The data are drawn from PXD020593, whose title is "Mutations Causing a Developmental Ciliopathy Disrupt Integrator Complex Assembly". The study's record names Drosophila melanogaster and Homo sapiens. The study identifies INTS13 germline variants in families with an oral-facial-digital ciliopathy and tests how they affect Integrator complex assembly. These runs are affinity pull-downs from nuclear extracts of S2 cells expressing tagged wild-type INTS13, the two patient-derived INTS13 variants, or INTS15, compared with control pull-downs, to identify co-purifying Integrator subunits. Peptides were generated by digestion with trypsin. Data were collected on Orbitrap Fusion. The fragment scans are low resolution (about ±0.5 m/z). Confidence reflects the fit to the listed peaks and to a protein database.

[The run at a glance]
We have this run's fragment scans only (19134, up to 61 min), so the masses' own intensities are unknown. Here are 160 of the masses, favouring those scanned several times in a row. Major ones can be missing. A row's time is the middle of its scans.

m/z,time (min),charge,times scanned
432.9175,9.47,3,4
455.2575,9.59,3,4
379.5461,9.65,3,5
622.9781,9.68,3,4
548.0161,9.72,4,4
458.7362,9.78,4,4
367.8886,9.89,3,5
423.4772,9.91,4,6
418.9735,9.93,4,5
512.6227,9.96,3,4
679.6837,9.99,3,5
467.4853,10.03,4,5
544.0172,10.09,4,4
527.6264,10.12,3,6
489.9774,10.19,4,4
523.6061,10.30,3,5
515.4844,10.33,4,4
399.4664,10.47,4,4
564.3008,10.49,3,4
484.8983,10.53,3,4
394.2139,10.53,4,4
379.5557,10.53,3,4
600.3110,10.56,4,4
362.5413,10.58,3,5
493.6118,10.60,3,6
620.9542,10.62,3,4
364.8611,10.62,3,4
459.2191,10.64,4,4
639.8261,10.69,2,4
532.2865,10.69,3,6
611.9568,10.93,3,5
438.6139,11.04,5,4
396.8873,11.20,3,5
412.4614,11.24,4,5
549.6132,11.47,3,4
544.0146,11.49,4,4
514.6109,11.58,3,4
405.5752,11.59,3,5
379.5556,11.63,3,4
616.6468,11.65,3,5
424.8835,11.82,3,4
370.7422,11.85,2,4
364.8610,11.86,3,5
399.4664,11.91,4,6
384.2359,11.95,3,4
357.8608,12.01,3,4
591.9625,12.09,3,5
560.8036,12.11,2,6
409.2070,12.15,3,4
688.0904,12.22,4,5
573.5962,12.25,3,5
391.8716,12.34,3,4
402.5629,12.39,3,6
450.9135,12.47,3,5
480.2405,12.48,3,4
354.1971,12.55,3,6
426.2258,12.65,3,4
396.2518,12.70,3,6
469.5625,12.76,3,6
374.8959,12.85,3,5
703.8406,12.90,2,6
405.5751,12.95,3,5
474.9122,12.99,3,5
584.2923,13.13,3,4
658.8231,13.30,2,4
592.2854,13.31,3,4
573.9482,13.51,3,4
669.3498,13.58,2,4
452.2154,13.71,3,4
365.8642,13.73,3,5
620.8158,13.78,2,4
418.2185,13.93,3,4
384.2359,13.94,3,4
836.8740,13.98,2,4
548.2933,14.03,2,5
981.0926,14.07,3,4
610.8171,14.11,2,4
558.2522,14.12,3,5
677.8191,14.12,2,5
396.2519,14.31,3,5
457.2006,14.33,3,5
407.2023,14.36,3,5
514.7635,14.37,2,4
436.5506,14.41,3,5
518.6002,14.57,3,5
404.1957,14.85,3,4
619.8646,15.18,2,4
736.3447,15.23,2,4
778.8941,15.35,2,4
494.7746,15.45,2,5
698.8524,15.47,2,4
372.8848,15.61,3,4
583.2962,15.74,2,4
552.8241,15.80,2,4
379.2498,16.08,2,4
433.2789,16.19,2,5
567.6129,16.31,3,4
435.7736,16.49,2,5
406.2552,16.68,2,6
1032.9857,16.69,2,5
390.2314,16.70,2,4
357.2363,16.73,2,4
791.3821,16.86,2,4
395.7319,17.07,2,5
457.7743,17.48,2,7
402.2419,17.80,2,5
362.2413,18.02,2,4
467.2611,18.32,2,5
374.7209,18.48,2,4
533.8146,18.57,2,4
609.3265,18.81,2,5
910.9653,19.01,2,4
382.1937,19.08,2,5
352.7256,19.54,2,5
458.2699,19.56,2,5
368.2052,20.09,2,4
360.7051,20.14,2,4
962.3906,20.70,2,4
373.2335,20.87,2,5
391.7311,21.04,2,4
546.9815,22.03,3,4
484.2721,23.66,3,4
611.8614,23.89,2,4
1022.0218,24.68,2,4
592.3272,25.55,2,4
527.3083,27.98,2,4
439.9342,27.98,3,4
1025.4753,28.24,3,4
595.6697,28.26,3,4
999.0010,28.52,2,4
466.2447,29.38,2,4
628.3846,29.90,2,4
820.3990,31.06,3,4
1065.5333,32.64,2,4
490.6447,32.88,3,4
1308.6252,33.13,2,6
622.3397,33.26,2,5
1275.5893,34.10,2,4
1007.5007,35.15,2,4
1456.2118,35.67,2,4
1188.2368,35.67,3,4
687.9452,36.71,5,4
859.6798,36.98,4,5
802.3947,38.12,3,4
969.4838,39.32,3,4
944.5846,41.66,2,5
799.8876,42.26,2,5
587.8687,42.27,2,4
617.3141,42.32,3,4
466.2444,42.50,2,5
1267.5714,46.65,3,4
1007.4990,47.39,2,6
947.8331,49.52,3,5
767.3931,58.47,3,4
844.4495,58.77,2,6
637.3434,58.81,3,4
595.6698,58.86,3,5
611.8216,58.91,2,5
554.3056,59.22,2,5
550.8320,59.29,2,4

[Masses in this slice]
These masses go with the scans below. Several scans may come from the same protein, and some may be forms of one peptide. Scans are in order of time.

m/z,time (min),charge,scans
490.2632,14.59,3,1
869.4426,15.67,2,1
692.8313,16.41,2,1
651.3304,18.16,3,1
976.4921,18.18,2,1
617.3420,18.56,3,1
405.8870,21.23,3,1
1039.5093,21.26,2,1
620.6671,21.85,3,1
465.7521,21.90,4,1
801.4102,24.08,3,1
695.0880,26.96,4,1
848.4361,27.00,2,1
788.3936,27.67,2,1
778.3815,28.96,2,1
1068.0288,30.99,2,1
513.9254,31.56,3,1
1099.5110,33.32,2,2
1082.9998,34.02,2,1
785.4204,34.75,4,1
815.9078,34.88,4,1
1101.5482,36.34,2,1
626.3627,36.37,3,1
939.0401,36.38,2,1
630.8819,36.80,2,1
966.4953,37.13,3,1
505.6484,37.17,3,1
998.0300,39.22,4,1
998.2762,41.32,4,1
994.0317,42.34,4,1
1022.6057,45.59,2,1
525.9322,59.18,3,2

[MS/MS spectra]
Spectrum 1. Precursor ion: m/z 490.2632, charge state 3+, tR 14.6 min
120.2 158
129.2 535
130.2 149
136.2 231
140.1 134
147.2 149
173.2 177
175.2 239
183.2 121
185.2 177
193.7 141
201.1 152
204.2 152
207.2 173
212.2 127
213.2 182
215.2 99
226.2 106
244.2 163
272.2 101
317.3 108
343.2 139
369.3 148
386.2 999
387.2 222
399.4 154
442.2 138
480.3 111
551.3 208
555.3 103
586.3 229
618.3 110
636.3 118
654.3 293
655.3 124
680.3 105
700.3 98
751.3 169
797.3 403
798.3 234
Peptide call: ETVDKVPNSLPNR
Reliability: fairly confident
Fragment annotation:
y1	175.2
y3++	193.7
b2-H2O	213.2
y2-NH3	272.2
y3	386.2
y3 M+1	387.2
y7++	399.4
b8++	442.2
b5-H2O	555.3
y5	586.3
y6	700.3
y7	797.3
y7 M+1	798.3

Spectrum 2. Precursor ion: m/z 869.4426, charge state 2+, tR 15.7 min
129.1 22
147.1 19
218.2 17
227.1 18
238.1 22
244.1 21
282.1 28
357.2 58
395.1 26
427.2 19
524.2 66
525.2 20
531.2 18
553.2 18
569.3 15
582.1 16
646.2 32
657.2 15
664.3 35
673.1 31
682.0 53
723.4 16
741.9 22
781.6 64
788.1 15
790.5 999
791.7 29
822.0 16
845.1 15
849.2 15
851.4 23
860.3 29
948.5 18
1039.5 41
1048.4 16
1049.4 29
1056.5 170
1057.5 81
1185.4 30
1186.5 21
Peptide call: GTPPSLEPTNAAANQAAK
Reliability: fairly confident
Fragment annotation:
y1-H2O	129.1
b3-H2O	238.1
y5	531.2
b7-H2O	664.3
y7	673.1
b7	682.0
y15++	741.9
y16++	790.5
p-H2O++	860.3
y11-NH3	1039.5
y11	1056.5
y11 M+1	1057.5
y12	1185.4
y12 M+1	1186.5

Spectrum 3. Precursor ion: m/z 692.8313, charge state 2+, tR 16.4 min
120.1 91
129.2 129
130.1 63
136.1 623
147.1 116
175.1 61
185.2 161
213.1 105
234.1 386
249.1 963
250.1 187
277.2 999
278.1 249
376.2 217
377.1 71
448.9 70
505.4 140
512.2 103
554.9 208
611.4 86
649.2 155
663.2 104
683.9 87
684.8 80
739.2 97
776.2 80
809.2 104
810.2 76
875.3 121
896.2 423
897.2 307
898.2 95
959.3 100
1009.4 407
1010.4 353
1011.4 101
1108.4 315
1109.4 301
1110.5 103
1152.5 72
Peptide call: YLVLSC(cam)HYDSK
Reliability: confident
Fragment annotation:
y1	147.1
y2	234.1
a2	249.1
b2	277.2
b3	376.2
b3 M+1	377.1
y7++	448.9
y8++	505.4
y4	512.2
y9++	554.9
y10++	611.4
y5	649.2
p-H2O++	683.9
y6	809.2
y7	896.2
y7 M+1	897.2
y8	1009.4
y9	1108.4

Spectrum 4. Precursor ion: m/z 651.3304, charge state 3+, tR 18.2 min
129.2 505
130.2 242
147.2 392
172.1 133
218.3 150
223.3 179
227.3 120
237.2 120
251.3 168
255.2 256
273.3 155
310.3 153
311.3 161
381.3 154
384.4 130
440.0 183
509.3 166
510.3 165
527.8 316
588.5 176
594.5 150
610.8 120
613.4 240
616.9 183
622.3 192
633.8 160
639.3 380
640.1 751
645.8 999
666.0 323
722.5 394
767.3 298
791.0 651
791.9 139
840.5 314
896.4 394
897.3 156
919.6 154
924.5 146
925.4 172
Peptide call: NGTVHIFSSIEKEEYAK
Reliability: confident
Fragment annotation:
y1-H2O	129.2
y1	147.2
b2	172.1
y2	218.3
b5++ or b3-H2O	255.2
b3	273.3
y3	381.3
y6++	384.4
b5	509.3
y13+++	527.8
y15+++ or a6	594.5
y16+++	613.4
b6	622.3
y5	639.3
p-H2O+++	645.8
y11++	666.0
y6	767.3
y13++	791.0
y14++	840.5
y7	896.4
y7 M+1	897.3
y16++	919.6
b9-H2O	925.4

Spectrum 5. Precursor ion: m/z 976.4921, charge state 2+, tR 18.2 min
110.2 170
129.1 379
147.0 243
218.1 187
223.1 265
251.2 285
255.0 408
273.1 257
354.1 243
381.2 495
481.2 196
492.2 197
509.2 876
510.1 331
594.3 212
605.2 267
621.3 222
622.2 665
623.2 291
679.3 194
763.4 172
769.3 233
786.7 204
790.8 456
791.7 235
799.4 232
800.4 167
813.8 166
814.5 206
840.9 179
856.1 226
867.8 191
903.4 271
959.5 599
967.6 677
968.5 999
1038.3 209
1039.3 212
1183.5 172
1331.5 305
The same neutral mass as scan 4, at another charge and at about the same time. The peaks in common include that scan's b3, b5, b6, y1, y2, y3, y13++ and y14++.
Peptide call: NGTVHIFSSIEKEEYAK
Reliability: confident
Fragment annotation:
H immonium	110.2
y1-H2O	129.1
y1	147.0
y2	218.1
b3-H2O	255.0
b3	273.1
b4-H2O	354.1
y3	381.2
a5	481.2
b5-NH3 or y4-H2O	492.2
b5	509.2
a6	594.3
b6-NH3	605.2
y5-H2O	621.3
b6	622.2
b6 M+1	623.2
b7	769.3
y13++	790.8
y14++	840.9
b15++	867.8
b16++	903.4
p-H2O++	967.6
y10	1183.5

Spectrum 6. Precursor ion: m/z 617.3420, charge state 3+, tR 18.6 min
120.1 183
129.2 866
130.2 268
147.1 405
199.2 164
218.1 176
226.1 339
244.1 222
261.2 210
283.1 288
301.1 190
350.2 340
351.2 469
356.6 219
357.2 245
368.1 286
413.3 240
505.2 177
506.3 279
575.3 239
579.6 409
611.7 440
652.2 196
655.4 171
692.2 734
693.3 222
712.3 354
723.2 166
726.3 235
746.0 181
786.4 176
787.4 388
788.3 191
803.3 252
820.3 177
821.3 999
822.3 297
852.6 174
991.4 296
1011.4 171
Peptide call: KGELLGQLGEIHSQVNK
Reliability: confident
Fragment annotation:
y1-H2O	129.2
y1	147.1
y2-NH3	244.1
y2	261.2
y6++	356.6
y7++	413.3
y9++	506.3
y5	575.3
p-H2O+++	611.7
y12++	655.4
y6	712.3
b7	726.3
b14++	746.0
b15-H2O++	786.4
b16++ or y16-H2O++	852.6
y9	1011.4

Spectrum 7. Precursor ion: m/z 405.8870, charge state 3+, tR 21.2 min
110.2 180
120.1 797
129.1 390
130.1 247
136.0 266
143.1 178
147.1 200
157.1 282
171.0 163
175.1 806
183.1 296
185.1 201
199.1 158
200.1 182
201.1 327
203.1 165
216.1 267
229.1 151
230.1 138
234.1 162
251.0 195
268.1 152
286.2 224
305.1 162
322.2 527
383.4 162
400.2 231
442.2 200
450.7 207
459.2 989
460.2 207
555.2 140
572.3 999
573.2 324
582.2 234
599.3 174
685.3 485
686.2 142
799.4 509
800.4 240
Peptide call: IDSTNLLHFR
Reliability: confident
Fragment annotation:
F immonium	120.1
y1-H2O	157.1
y1	175.1
a2	201.1
b2 or y5+++	229.1
y2-NH3	305.1
y2	322.2
y7++	450.7
y3	459.2
y3 M+1	460.2
y4	572.3
y4 M+1	573.2
y5	685.3
y5 M+1	686.2
y6	799.4
y6 M+1	800.4

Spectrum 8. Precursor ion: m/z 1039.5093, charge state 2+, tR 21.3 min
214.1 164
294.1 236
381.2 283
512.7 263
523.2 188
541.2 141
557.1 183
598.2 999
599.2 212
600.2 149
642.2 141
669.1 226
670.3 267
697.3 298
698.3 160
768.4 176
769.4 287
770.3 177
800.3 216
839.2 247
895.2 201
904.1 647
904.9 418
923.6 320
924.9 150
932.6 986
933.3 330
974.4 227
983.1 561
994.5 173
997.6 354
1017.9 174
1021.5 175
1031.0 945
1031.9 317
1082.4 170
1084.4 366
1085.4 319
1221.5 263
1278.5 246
Peptide call: ITGPGNFIGHSGTAAVGC(cam)SFK
Reliability: confident
Fragment annotation:
y2	294.1
y3	381.2
b6-NH3 or y4-H2O	523.2
y4	541.2
y5	598.2
y5 M+1	599.2
b7-H2O	669.1
b7-NH3	670.3
y6	697.3
y6 M+1	698.3
y7	768.4
b17++	769.4
b8	800.3
y8	839.2
y18++	904.1
y19++	932.6
y20++	983.1
b10	994.5
y10	997.6
y11	1084.4
y11 M+1	1085.4
y12	1221.5
y13	1278.5

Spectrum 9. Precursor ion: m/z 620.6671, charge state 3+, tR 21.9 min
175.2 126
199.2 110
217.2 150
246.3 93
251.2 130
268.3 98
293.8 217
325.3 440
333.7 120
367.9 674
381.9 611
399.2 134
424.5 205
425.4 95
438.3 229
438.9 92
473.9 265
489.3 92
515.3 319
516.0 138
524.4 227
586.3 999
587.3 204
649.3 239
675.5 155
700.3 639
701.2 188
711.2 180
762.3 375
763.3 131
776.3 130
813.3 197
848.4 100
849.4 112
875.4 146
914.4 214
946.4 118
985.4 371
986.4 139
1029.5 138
Peptide call: LHFHNIIATLNPNAER
Reliability: confident
Fragment annotation:
b4++	268.3
y5++	293.8
b5++	325.3
b6++	381.9
b7++	438.3
b8++	473.9
y4	489.3
b9-H2O++	515.3
b9++	524.4
y5	586.3
y5 M+1	587.3
b5	649.3
y6	700.3
y6 M+1	701.2
b6	762.3
b6 M+1	763.3
y7	813.3
b7	875.4
y8	914.4
b8	946.4
y9	985.4
y9 M+1	986.4
b9-H2O	1029.5

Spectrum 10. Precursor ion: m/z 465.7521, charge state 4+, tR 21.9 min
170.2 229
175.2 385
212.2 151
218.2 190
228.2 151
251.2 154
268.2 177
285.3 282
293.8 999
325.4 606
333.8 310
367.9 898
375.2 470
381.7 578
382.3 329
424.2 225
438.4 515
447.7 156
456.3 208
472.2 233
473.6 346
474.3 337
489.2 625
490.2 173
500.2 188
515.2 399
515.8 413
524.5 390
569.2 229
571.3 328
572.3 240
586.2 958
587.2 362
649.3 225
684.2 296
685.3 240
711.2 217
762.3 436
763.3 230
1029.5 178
The same neutral mass as scan 9, in a different charge state and at about the same time. Shared peaks include scan 9's b6, b6++, b7++, b8++, b9++, y4, y5 and y5++.
Peptide call: LHFHNIIATLNPNAER
Reliability: confident
Fragment annotation:
y1	175.2
b2	251.2
b4++	268.2
y5++	293.8
b5++	325.4
y3	375.2
b6++	381.7
b7++	438.4
y4-NH3	472.2
b8++	473.6
y4	489.2
y4 M+1	490.2
b9++	524.5
y5-NH3	569.2
y5	586.2
y5 M+1	587.2
b5	649.3
b6	762.3
b6 M+1	763.3
b9-H2O	1029.5

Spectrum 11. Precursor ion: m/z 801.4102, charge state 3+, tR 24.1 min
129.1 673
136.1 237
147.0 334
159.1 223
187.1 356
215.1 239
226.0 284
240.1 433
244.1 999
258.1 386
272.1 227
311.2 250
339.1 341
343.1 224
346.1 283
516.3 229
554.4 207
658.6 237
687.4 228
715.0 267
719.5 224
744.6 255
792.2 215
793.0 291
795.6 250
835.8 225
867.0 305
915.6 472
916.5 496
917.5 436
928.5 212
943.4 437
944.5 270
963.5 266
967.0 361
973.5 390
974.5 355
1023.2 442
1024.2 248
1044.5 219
Peptide call: KFAAVAAAEDGAATAEKDAAEAVPK
Reliability: fairly confident
Fragment annotation:
y1-H2O	129.1
y1	147.0
y2-H2O	226.0
y2	244.1
b2-H2O	258.1
y5++	272.1
y3	343.1
b11++	516.3
b22+++	687.4
y15++	715.0
b17-H2O++	793.0
p-H2O+++	795.6
y9	928.5
y20++	943.4

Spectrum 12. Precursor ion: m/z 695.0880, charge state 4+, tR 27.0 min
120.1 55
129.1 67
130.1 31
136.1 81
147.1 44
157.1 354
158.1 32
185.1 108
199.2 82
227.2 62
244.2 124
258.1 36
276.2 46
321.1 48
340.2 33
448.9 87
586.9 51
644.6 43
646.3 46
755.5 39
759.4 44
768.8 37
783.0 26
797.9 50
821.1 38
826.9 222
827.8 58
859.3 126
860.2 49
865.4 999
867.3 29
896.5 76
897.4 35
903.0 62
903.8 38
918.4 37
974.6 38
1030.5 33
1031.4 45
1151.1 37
Peptide call: ALDSSYREEYFEDYLHLLKEEK
Reliability: confident
Fragment annotation:
F immonium	120.1
y1-H2O	129.1
Y immonium	136.1
y1	147.1
a2	157.1
b2	185.1
y2-H2O	258.1
y2	276.2
y7++	448.9
y9++	586.9
y10++	644.6
y5	646.3
y6	759.4
y19+++	826.9
y20-H2O+++	859.3
y20+++	865.4
y7	896.5
y7 M+1	897.4

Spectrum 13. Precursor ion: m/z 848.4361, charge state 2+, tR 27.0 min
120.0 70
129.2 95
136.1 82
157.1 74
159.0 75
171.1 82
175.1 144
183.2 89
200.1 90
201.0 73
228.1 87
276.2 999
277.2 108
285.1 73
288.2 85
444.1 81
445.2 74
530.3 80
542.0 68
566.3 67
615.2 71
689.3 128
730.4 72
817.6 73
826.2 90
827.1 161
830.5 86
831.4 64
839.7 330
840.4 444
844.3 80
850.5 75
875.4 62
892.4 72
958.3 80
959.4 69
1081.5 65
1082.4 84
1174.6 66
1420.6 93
Peptide call: RATTAFMLWLNDTR
Reliability: fairly confident
Fragment annotation:
F immonium	120.0
a1	129.2
y1-H2O	157.1
W immonium	159.0
y1	175.1
a2	200.1
b2	228.1
y2	276.2
p-H2O++	839.7
b8-NH3	875.4
b8	892.4
b10-NH3	1174.6
b12	1420.6

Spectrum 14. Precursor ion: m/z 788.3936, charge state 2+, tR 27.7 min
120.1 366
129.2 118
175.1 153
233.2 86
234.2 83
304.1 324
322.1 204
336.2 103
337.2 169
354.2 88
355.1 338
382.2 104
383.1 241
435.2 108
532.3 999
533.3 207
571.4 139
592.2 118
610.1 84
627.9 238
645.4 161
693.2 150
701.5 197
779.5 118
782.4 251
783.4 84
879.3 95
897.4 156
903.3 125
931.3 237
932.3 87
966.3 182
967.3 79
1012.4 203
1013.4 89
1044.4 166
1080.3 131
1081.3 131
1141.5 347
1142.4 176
Peptide call: SSFIEDDHIPFLR
Reliability: confident
Fragment annotation:
F immonium	120.1
y1 or b2	175.1
b3-H2O	304.1
b3	322.1
b4 or y3	435.2
y4	532.3
y4 M+1	533.3
y9++ or b10++	571.4
y10++	627.9
y5	645.4
y11++ or b12++	701.5
p-H2O++	779.5
y6	782.4
y6 M+1	783.4
y7	897.4
b8	931.3
b8 M+1	932.3
y8	1012.4
y8 M+1	1013.4
b9	1044.4
y9 or b10	1141.5

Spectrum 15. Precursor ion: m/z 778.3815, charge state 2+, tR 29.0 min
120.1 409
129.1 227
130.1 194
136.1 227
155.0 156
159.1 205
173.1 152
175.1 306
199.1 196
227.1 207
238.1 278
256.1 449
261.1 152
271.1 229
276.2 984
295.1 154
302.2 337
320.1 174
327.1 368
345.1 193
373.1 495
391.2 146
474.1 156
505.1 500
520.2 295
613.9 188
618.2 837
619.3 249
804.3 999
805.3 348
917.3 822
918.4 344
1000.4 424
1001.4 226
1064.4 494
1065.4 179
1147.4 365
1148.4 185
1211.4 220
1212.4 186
Peptide call: ATTAFM(ox)LWLNDTR
Reliability: confident
Fragment annotation:
F immonium	120.1
b2-H2O	155.0
W immonium	159.1
b2	173.1
y1	175.1
b3-H2O	256.1
y2	276.2
b4-H2O	327.1
b4	345.1
y3-H2O	373.1
y3	391.2
b5-H2O	474.1
y4	505.1
y5	618.2
y5 M+1	619.3
y6	804.3
y6 M+1	805.3
y7	917.3
y7 M+1	918.4
y8	1064.4
y8 M+1	1065.4
b10-H2O	1147.4
y9	1211.4
y9 M+1	1212.4

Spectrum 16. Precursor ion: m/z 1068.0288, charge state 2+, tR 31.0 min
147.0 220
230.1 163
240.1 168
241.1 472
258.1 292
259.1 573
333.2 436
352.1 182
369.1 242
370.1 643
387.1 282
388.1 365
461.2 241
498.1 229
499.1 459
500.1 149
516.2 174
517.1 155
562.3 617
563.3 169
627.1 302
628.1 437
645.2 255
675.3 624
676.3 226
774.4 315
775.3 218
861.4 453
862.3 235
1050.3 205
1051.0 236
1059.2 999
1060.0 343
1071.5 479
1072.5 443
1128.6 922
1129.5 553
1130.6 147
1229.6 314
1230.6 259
Peptide call: QEEEEFNTGPLSVLTQSVK
Reliability: confident
Fragment annotation:
y1	147.0
a2	230.1
b2-H2O	240.1
b2-NH3	241.1
b2	258.1
y3	333.2
b3-H2O	369.1
b3-NH3	370.1
b3	387.1
y4	461.2
b4-H2O	498.1
b4-NH3	499.1
b4-NH3 M+1	500.1
b4	516.2
y5	562.3
y5 M+1	563.3
b5-H2O	627.1
b5-NH3	628.1
b5	645.2
y6	675.3
y6 M+1	676.3
y7	774.4
y8	861.4
y8 M+1	862.3
p-H2O++	1059.2
p-NH3++	1060.0
y10	1071.5
y11	1128.6
y11 M+1	1129.5
y12	1229.6
y12 M+1	1230.6

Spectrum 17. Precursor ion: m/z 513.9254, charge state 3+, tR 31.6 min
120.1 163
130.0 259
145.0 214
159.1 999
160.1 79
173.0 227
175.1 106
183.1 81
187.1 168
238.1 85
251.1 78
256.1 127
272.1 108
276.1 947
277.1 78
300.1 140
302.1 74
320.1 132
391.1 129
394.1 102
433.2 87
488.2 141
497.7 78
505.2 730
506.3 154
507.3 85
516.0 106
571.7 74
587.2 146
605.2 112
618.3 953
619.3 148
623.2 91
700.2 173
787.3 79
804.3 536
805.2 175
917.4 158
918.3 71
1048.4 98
Against scan 15, the neutral mass is about 15.99 Da lighter. The peaks in common include that scan's b2, y1, y2, y3, y4, y5, y6 and y7. Moved by the same mass: that scan's y8 to 1048.4.
Peptide call: ATTAFMLWLNDTR
Reliability: confident
Fragment annotation:
F immonium	120.1
a2	145.0
W immonium	159.1
b2	173.0
y1	175.1
b3-H2O	256.1
y2	276.1
y3	391.1
y6-NH3++ or y6-H2O++	394.1
y4-NH3	488.2
y4	505.2
y4 M+1	506.3
b6-H2O	605.2
y5	618.3
y5 M+1	619.3
b6	623.2
y6-NH3	787.3
y6	804.3
y6 M+1	805.2
y7	917.4
y7 M+1	918.3
y8	1048.4

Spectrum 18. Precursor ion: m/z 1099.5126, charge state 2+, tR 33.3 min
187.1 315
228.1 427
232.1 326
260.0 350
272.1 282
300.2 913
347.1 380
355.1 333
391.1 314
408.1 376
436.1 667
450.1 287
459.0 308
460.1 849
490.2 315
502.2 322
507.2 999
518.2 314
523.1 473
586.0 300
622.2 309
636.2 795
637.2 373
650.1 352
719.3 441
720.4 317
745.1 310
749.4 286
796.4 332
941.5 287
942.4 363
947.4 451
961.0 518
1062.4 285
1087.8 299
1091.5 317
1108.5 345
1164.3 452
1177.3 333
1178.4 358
Peptide call: IWC(cam)FGPDGTGPNFILDC(cam)TK
Reliability: fairly confident
Fragment annotation:
a2	272.1
b2	300.2
y3	408.1
b3	460.1
y4	523.1
y5	636.2
y5 M+1	637.2
y13++	719.3
y6	749.4
y15++	796.4
y10	1164.3

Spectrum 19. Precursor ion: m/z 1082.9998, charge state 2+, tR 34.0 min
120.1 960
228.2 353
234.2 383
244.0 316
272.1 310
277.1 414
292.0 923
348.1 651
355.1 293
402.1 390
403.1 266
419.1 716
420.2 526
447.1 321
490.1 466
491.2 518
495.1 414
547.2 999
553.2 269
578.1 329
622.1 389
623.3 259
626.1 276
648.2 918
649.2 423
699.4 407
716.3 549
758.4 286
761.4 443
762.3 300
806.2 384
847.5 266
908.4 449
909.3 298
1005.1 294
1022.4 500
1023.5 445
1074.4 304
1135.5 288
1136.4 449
Peptide call: MSFETMDSTINFLTGAGQSK
Reliability: confident
Fragment annotation:
F immonium	120.1
y2	234.2
b3-H2O	348.1
y4	419.1
y5	490.1
b4	495.1
y6	547.2
b5-H2O	578.1
y7	648.2
y7 M+1	649.2
y8	761.4
y9	908.4
y9 M+1	909.3
y10	1022.4
y11	1135.5

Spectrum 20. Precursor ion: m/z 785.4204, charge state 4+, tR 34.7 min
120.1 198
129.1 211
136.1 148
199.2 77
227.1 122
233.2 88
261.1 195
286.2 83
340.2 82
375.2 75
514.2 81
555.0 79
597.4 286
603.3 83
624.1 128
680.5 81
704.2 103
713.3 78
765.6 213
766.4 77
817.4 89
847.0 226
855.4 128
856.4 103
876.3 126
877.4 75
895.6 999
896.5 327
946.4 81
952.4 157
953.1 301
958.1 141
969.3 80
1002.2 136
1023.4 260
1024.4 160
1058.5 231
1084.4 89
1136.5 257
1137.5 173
Peptide call: LKVDQEYFLVNPYGLLYHEITASALNK
Reliability: confident
Fragment annotation:
F immonium	120.1
y1-H2O	129.1
Y immonium	136.1
y2	261.1
y5-H2O	514.2
y16+++	597.4
y6	603.3
y12++	680.5
y7	704.2
b6	713.3
y14++	765.6
y8	817.4
y15++	847.0
b7	876.3
b7 M+1	877.4
y16++	895.6
y9	946.4
y17++	952.4
y18++	1002.2
b8	1023.4
b8 M+1	1024.4
y19++	1058.5
b9	1136.5
b9 M+1	1137.5

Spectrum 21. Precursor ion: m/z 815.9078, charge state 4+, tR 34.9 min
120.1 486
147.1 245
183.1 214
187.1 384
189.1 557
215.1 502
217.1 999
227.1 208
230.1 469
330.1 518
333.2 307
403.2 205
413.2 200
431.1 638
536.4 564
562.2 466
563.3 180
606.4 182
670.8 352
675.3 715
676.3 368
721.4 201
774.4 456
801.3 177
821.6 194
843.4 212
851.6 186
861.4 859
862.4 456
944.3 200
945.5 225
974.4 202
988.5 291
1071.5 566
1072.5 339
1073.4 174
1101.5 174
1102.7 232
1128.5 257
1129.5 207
Compared with scan 16, the neutral mass is about 1125.56 Da heavier. Recurring here: that scan's y1, y3, y5, y6, y7, y8, y10 and y11.
Peptide call: SELTPEELARQEEEEFNTGPLSVLTQSVK
Reliability: confident
Fragment annotation:
F immonium	120.1
y1	147.1
a2	189.1
b2	217.1
b3	330.1
y3	333.2
a4	403.2
b4-H2O	413.2
b4	431.1
y10++	536.4
y5	562.2
y5 M+1	563.3
y6	675.3
y6 M+1	676.3
y7	774.4
y15-H2O++	801.3
b14++	821.6
y8-H2O	843.4
y8	861.4
y8 M+1	862.4
y25+++	944.3
y9	974.4
y10	1071.5
y10 M+1	1072.5
y11	1128.5
y11 M+1	1129.5

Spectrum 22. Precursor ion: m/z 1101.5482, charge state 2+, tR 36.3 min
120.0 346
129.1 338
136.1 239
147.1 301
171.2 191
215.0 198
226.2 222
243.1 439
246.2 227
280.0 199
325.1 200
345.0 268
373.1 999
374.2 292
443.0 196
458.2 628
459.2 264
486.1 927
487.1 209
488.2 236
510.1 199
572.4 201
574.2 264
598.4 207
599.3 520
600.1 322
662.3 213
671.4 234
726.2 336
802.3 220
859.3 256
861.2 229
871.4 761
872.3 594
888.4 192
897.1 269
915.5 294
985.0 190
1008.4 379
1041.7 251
Peptide call: (pyro)-QNFLLFDMTTHPLSDNVVK
Reliability: confident
Fragment annotation:
F immonium	120.0
y1	147.1
b2	226.2
y2	246.2
a3	345.0
b3	373.1
b3 M+1	374.2
y4	459.2
b4	486.1
b4 M+1	487.1
y5	574.2
b5	599.3
y12-H2O++	662.3
y12++	671.4
y14++	802.3
y15++	859.3
b7	861.2
y8	871.4
y16++	915.5
y9	1008.4

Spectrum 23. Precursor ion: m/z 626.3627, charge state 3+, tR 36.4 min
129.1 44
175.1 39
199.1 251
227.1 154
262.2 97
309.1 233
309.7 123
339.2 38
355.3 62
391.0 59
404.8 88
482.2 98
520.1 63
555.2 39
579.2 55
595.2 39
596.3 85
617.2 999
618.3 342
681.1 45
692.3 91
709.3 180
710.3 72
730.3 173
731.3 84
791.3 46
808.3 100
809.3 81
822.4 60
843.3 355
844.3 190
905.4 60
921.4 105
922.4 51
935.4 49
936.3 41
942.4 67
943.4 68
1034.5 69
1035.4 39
Peptide call: LLPVGLDNLVLIPEESR
Reliability: confident
Fragment annotation:
y1	175.1
a2	199.1
b2	227.1
y2	262.2
y5++	309.1
y3	391.0
y4	520.1
y5	617.2
y5 M+1	618.3
y6	730.3
y6 M+1	731.3
b15++	808.3
b8	822.4
y7	843.3
y7 M+1	844.3
b9	935.4
y8	942.4
b10	1034.5
b10 M+1	1035.4

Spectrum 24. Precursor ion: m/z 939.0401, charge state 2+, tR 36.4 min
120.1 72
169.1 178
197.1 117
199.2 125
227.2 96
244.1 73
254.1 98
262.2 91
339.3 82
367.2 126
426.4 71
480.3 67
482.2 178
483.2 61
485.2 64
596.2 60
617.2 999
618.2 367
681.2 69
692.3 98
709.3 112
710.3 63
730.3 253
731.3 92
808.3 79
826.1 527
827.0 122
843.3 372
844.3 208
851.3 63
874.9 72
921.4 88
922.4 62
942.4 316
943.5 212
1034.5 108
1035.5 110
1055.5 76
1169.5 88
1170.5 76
The same neutral mass as scan 23, in a different charge state and at about the same time. Recurring here: scan 23's b2, b10, y2, y5, y6, y7 and y8.
Peptide call: LLPVGLDNLVLIPEESR
Reliability: confident
Fragment annotation:
a2	199.2
b2	227.2
y2-H2O	244.1
y2	262.2
b5	480.3
y5	617.2
y5 M+1	618.2
y6	730.3
y6 M+1	731.3
y15++	826.1
y7	843.3
y7 M+1	844.3
y8	942.4
y8 M+1	943.5
b10	1034.5
y9	1055.5
y10	1169.5
y10 M+1	1170.5

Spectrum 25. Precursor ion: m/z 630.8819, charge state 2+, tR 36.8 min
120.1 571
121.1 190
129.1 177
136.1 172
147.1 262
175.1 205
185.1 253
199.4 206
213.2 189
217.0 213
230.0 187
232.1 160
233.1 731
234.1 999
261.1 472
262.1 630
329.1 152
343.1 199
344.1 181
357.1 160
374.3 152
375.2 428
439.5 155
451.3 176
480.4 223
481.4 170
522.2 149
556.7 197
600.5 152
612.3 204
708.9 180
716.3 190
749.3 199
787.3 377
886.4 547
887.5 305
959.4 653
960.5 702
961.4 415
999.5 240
Peptide call: NFIVALETILK
Reliability: confident
Fragment annotation:
F immonium	120.1
y1	147.1
a2	234.1
b2	262.1
b3-H2O	357.1
b3	375.2
y6	716.3
y7 or b7	787.3
y8	886.4
y8 M+1	887.5
y9	999.5

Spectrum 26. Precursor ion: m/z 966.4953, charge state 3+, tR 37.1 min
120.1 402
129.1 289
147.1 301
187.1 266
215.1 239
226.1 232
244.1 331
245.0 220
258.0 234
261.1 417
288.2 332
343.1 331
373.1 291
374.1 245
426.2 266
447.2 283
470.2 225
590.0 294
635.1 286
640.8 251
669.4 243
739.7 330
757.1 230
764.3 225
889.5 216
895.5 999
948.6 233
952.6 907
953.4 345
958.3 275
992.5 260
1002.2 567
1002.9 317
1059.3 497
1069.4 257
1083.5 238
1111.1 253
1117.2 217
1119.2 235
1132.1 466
Relative to scan 20, the neutral mass is about 241.19 Da lighter. Recurring here: that scan's y2, y17++ and y18++. Shifted by that mass: scan 20's b7 to 635.1 (b5 here).
Peptide call: VDQEYFLVNPYGLLYHEITASALNK
Reliability: fairly confident
Fragment annotation:
F immonium	120.1
y1-H2O	129.1
y1	147.1
a2	187.1
b2	215.1
y2-NH3	244.1
y2	261.1
b3	343.1
b5	635.1
b6-H2O	764.3
b7 or y16++	895.5
y17++	952.6
y18++	1002.2
y10	1083.5
y20++	1132.1

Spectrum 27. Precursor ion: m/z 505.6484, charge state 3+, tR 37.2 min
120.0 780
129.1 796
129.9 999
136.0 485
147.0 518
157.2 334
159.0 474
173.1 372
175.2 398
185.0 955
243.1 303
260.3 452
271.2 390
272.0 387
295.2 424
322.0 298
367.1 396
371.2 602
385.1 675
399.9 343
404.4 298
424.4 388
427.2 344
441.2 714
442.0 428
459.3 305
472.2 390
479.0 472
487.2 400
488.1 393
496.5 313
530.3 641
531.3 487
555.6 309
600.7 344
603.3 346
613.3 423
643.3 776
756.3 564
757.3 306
Peptide call: LVTAVFQILAAQLK
Reliability: confident
Fragment annotation:
F immonium	120.0
y1	147.0
a2	185.0
y6++	322.0
b4	385.1
y4-H2O	441.2
y4	459.3
y5	530.3
y6	643.3
y7	756.3
y7 M+1	757.3

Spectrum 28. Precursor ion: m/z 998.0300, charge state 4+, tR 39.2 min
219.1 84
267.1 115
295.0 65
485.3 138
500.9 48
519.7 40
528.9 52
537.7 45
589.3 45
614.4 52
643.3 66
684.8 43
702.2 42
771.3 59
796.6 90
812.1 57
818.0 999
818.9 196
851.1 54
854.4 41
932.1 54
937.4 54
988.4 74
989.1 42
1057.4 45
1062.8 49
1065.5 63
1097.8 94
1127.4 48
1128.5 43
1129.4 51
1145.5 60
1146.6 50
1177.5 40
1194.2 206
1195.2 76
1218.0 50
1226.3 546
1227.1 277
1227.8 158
Peptide call: YMPGVEFLGATDSAVPC(cam)AM(ox)LLNLAQVLQEQLKPLKK
Reliability: fairly confident
Fragment annotation:
a2	267.1
b2	295.0
y4	485.3
y21+++	818.0
y7	854.4
y16++	932.1
b8	937.4
b10	1065.5
y19++	1097.8
y33-H2O+++	1194.2
y21++	1226.3

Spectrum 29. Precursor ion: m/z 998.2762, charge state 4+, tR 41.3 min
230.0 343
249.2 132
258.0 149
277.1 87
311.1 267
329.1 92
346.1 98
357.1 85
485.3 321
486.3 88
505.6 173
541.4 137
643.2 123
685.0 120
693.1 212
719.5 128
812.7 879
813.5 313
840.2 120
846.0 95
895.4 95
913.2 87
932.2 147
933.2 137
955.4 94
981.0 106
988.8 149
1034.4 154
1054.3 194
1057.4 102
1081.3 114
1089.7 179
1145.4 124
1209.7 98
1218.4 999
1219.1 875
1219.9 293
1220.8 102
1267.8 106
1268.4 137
Peptide call: YM(ox)PGVEFLGATDSAVPC(cam)AMLLNLAQVLQEQLKPLKK selected as M+1
Reliability: tentative
Runners-up: YM(ox)PGVEFLGATDSAVPC(cam)AMLLN(deam)LAQVLQEQLKPLKK (doubtful)
Deamidation and a 13C precursor both add about 1 Da.
Fragment annotation, assuming the first:
y2-NH3	258.0
b2	311.1
y4	485.3
y4 M+1	486.3
b10++	541.4
b6	693.1
y21+++	812.7
b7	840.2
y16++	932.2
y17++	988.8
y18++	1054.3
y19++	1089.7
y21++	1218.4
y22++	1267.8

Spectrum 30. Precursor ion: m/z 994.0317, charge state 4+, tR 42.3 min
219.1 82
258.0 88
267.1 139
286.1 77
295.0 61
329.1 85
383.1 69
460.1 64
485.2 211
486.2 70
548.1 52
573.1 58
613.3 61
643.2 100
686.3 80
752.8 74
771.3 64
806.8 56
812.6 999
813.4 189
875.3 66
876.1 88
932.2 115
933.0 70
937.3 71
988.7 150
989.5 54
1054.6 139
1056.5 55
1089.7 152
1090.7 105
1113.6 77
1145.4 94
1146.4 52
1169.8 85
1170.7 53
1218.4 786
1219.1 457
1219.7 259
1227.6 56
Relative to scan 28, this peptide measures about 15.99 Da lighter. The peaks in common include scan 28's b2, b8, y4 and y16++. Shifted by that mass, divided by the ion's charge: that scan's y19++ to 1089.7, y21++ to 1218.4, y21+++ to 812.6.
Peptide call: YMPGVEFLGATDSAVPC(cam)AMLLNLAQVLQEQLKPLKK
Reliability: fairly confident
Fragment annotation:
y2-NH3	258.0
a2	267.1
b2	295.0
y4	485.2
y4 M+1	486.2
b5	548.1
y5	613.3
y21+++	812.6
y16++	932.2
b8	937.3
y17++	988.7
y18++	1054.6
y19++	1089.7
y20++ or b22++	1169.8
y21++	1218.4

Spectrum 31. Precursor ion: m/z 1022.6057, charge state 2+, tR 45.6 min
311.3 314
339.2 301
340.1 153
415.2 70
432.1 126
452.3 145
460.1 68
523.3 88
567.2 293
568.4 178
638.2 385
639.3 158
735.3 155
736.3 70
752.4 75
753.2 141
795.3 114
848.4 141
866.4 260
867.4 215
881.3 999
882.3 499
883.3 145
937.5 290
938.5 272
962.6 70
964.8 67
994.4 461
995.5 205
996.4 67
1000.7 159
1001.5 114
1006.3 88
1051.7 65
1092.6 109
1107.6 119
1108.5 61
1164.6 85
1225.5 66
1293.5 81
Peptide call: LRLLLQEALWPEGKLHK
Reliability: tentative
Fragment annotation:
b7-H2O	848.4
b7	866.4
b15++	881.3
b8	937.5
y8	994.4
y8 M+1	995.5
y9	1107.6
y9 M+1	1108.5

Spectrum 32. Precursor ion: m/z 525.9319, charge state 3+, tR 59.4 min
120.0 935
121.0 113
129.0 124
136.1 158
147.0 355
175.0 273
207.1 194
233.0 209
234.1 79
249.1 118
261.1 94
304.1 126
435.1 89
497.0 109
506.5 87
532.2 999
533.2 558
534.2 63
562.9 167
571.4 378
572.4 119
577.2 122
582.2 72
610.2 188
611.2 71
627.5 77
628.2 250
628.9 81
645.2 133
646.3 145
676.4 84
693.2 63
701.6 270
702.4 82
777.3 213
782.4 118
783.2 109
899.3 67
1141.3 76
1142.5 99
Peptide call: SSFIEDDHIPFLR
Reliability: confident
Fragment annotation:
F immonium	120.0
a2	147.0
y1 or b2	175.0
b3-H2O	304.1
y3 or b4	435.1
y12+++	497.0
y8++	506.5
y4	532.2
y9++ or b10++	571.4
y10++ or y5-NH3	628.2
y5 or b11++	645.2
y11++ or b12++	701.6
y6	782.4

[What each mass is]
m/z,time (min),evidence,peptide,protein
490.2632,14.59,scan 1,ETVDKVPNSLPNR,BuGZ
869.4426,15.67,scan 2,GTPPSLEPTNAAANQAAK,Lint-1
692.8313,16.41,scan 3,YLVLSC(cam)HYDSK,isoQC
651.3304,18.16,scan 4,NGTVHIFSSIEKEEYAK,Ssrp
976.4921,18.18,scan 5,NGTVHIFSSIEKEEYAK,Ssrp
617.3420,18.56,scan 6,KGELLGQLGEIHSQVNK,rad50
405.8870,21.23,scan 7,IDSTNLLHFR,Mybbp1A
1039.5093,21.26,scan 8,ITGPGNFIGHSGTAAVGC(cam)SFK,Ssrp
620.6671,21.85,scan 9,LHFHNIIATLNPNAER,isoQC
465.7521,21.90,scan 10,LHFHNIIATLNPNAER,isoQC
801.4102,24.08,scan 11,KFAAVAAAEDGAATAEKDAAEAVPK,hts
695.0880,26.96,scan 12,ALDSSYREEYFEDYLHLLKEEK,Fip1
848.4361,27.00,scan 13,RATTAFMLWLNDTR,Ssrp
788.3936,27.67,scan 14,SSFIEDDHIPFLR,isoQC
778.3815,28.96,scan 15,ATTAFM(ox)LWLNDTR,Ssrp
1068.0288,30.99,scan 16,QEEEEFNTGPLSVLTQSVK,SmD2
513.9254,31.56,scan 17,ATTAFMLWLNDTR,Ssrp
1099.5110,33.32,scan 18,IWC(cam)FGPDGTGPNFILDC(cam)TK,-
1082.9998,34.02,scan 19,MSFETMDSTINFLTGAGQSK,rad50
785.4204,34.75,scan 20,LKVDQEYFLVNPYGLLYHEITASALNK,hts
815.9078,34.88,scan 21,SELTPEELARQEEEEFNTGPLSVLTQSVK,SmD2
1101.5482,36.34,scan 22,(pyro)-QNFLLFDMTTHPLSDNVVK,sau
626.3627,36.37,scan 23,LLPVGLDNLVLIPEESR,hts
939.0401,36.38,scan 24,LLPVGLDNLVLIPEESR,hts
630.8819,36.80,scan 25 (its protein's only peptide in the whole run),NFIVALETILK,DUF229 domain containing protein (Q9W0F7) (rests on one peptide)
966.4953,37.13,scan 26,VDQEYFLVNPYGLLYHEITASALNK,hts
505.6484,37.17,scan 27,LVTAVFQILAAQLK,Mybbp1A
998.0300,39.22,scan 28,YMPGVEFLGATDSAVPC(cam)AM(ox)LLNLAQVLQEQLKPLKK,isoQC
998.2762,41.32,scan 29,YM(ox)PGVEFLGATDSAVPC(cam)AMLLNLAQVLQEQLKPLKK selected as M+1 (only a guess),"isoQC, if the peptide is right"
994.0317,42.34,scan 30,YMPGVEFLGATDSAVPC(cam)AMLLNLAQVLQEQLKPLKK,isoQC
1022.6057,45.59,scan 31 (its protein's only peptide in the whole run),LRLLLQEALWPEGKLHK (uncertain),"DYNC2I1, if the peptide is right (rests on one peptide)"
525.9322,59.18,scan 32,SSFIEDDHIPFLR,isoQC

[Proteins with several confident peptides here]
- Scans 3, 9, 10, 14, 28, 30 and 32: 4 peptides of Glutaminyl-peptide cyclotransferase (isoQC, Q86PD7). These scans cover residues 115-177 and 288-300 of its 354 residues. Scan 29 may belong here too.
- Scans 4, 5, 8, 13, 15 and 17: 4 peptides of FACT complex subunit Ssrp1 (Ssrp, Q05344). These scans cover residues 326-346, 397-413 and 557-570 of its 723 residues.
- Scans 6 and 19: 2 peptides of DNA repair protein RAD50 (rad50, Q9W252). These scans cover residues 110-129 and 1078-1094 of its 1318 residues.
- Scans 7 and 27: 2 peptides of Myb-binding protein 1A (Mybbp1A, Q9W5E4). These scans cover residues 200-213 and 834-843 of its 1133 residues.
- Scans 11, 20, 23, 24 and 26: 4 peptides of Protein hu-li tai shao (hts, Q02645). These scans cover residues 147-173, 304-320 and 337-361 of its 1156 residues.
- Scans 16 and 21: 2 peptides of Probable small nuclear ribonucleoprotein Sm D2 (SmD2, Q9VI10). These scans cover residues 8-36 of its 119 residues.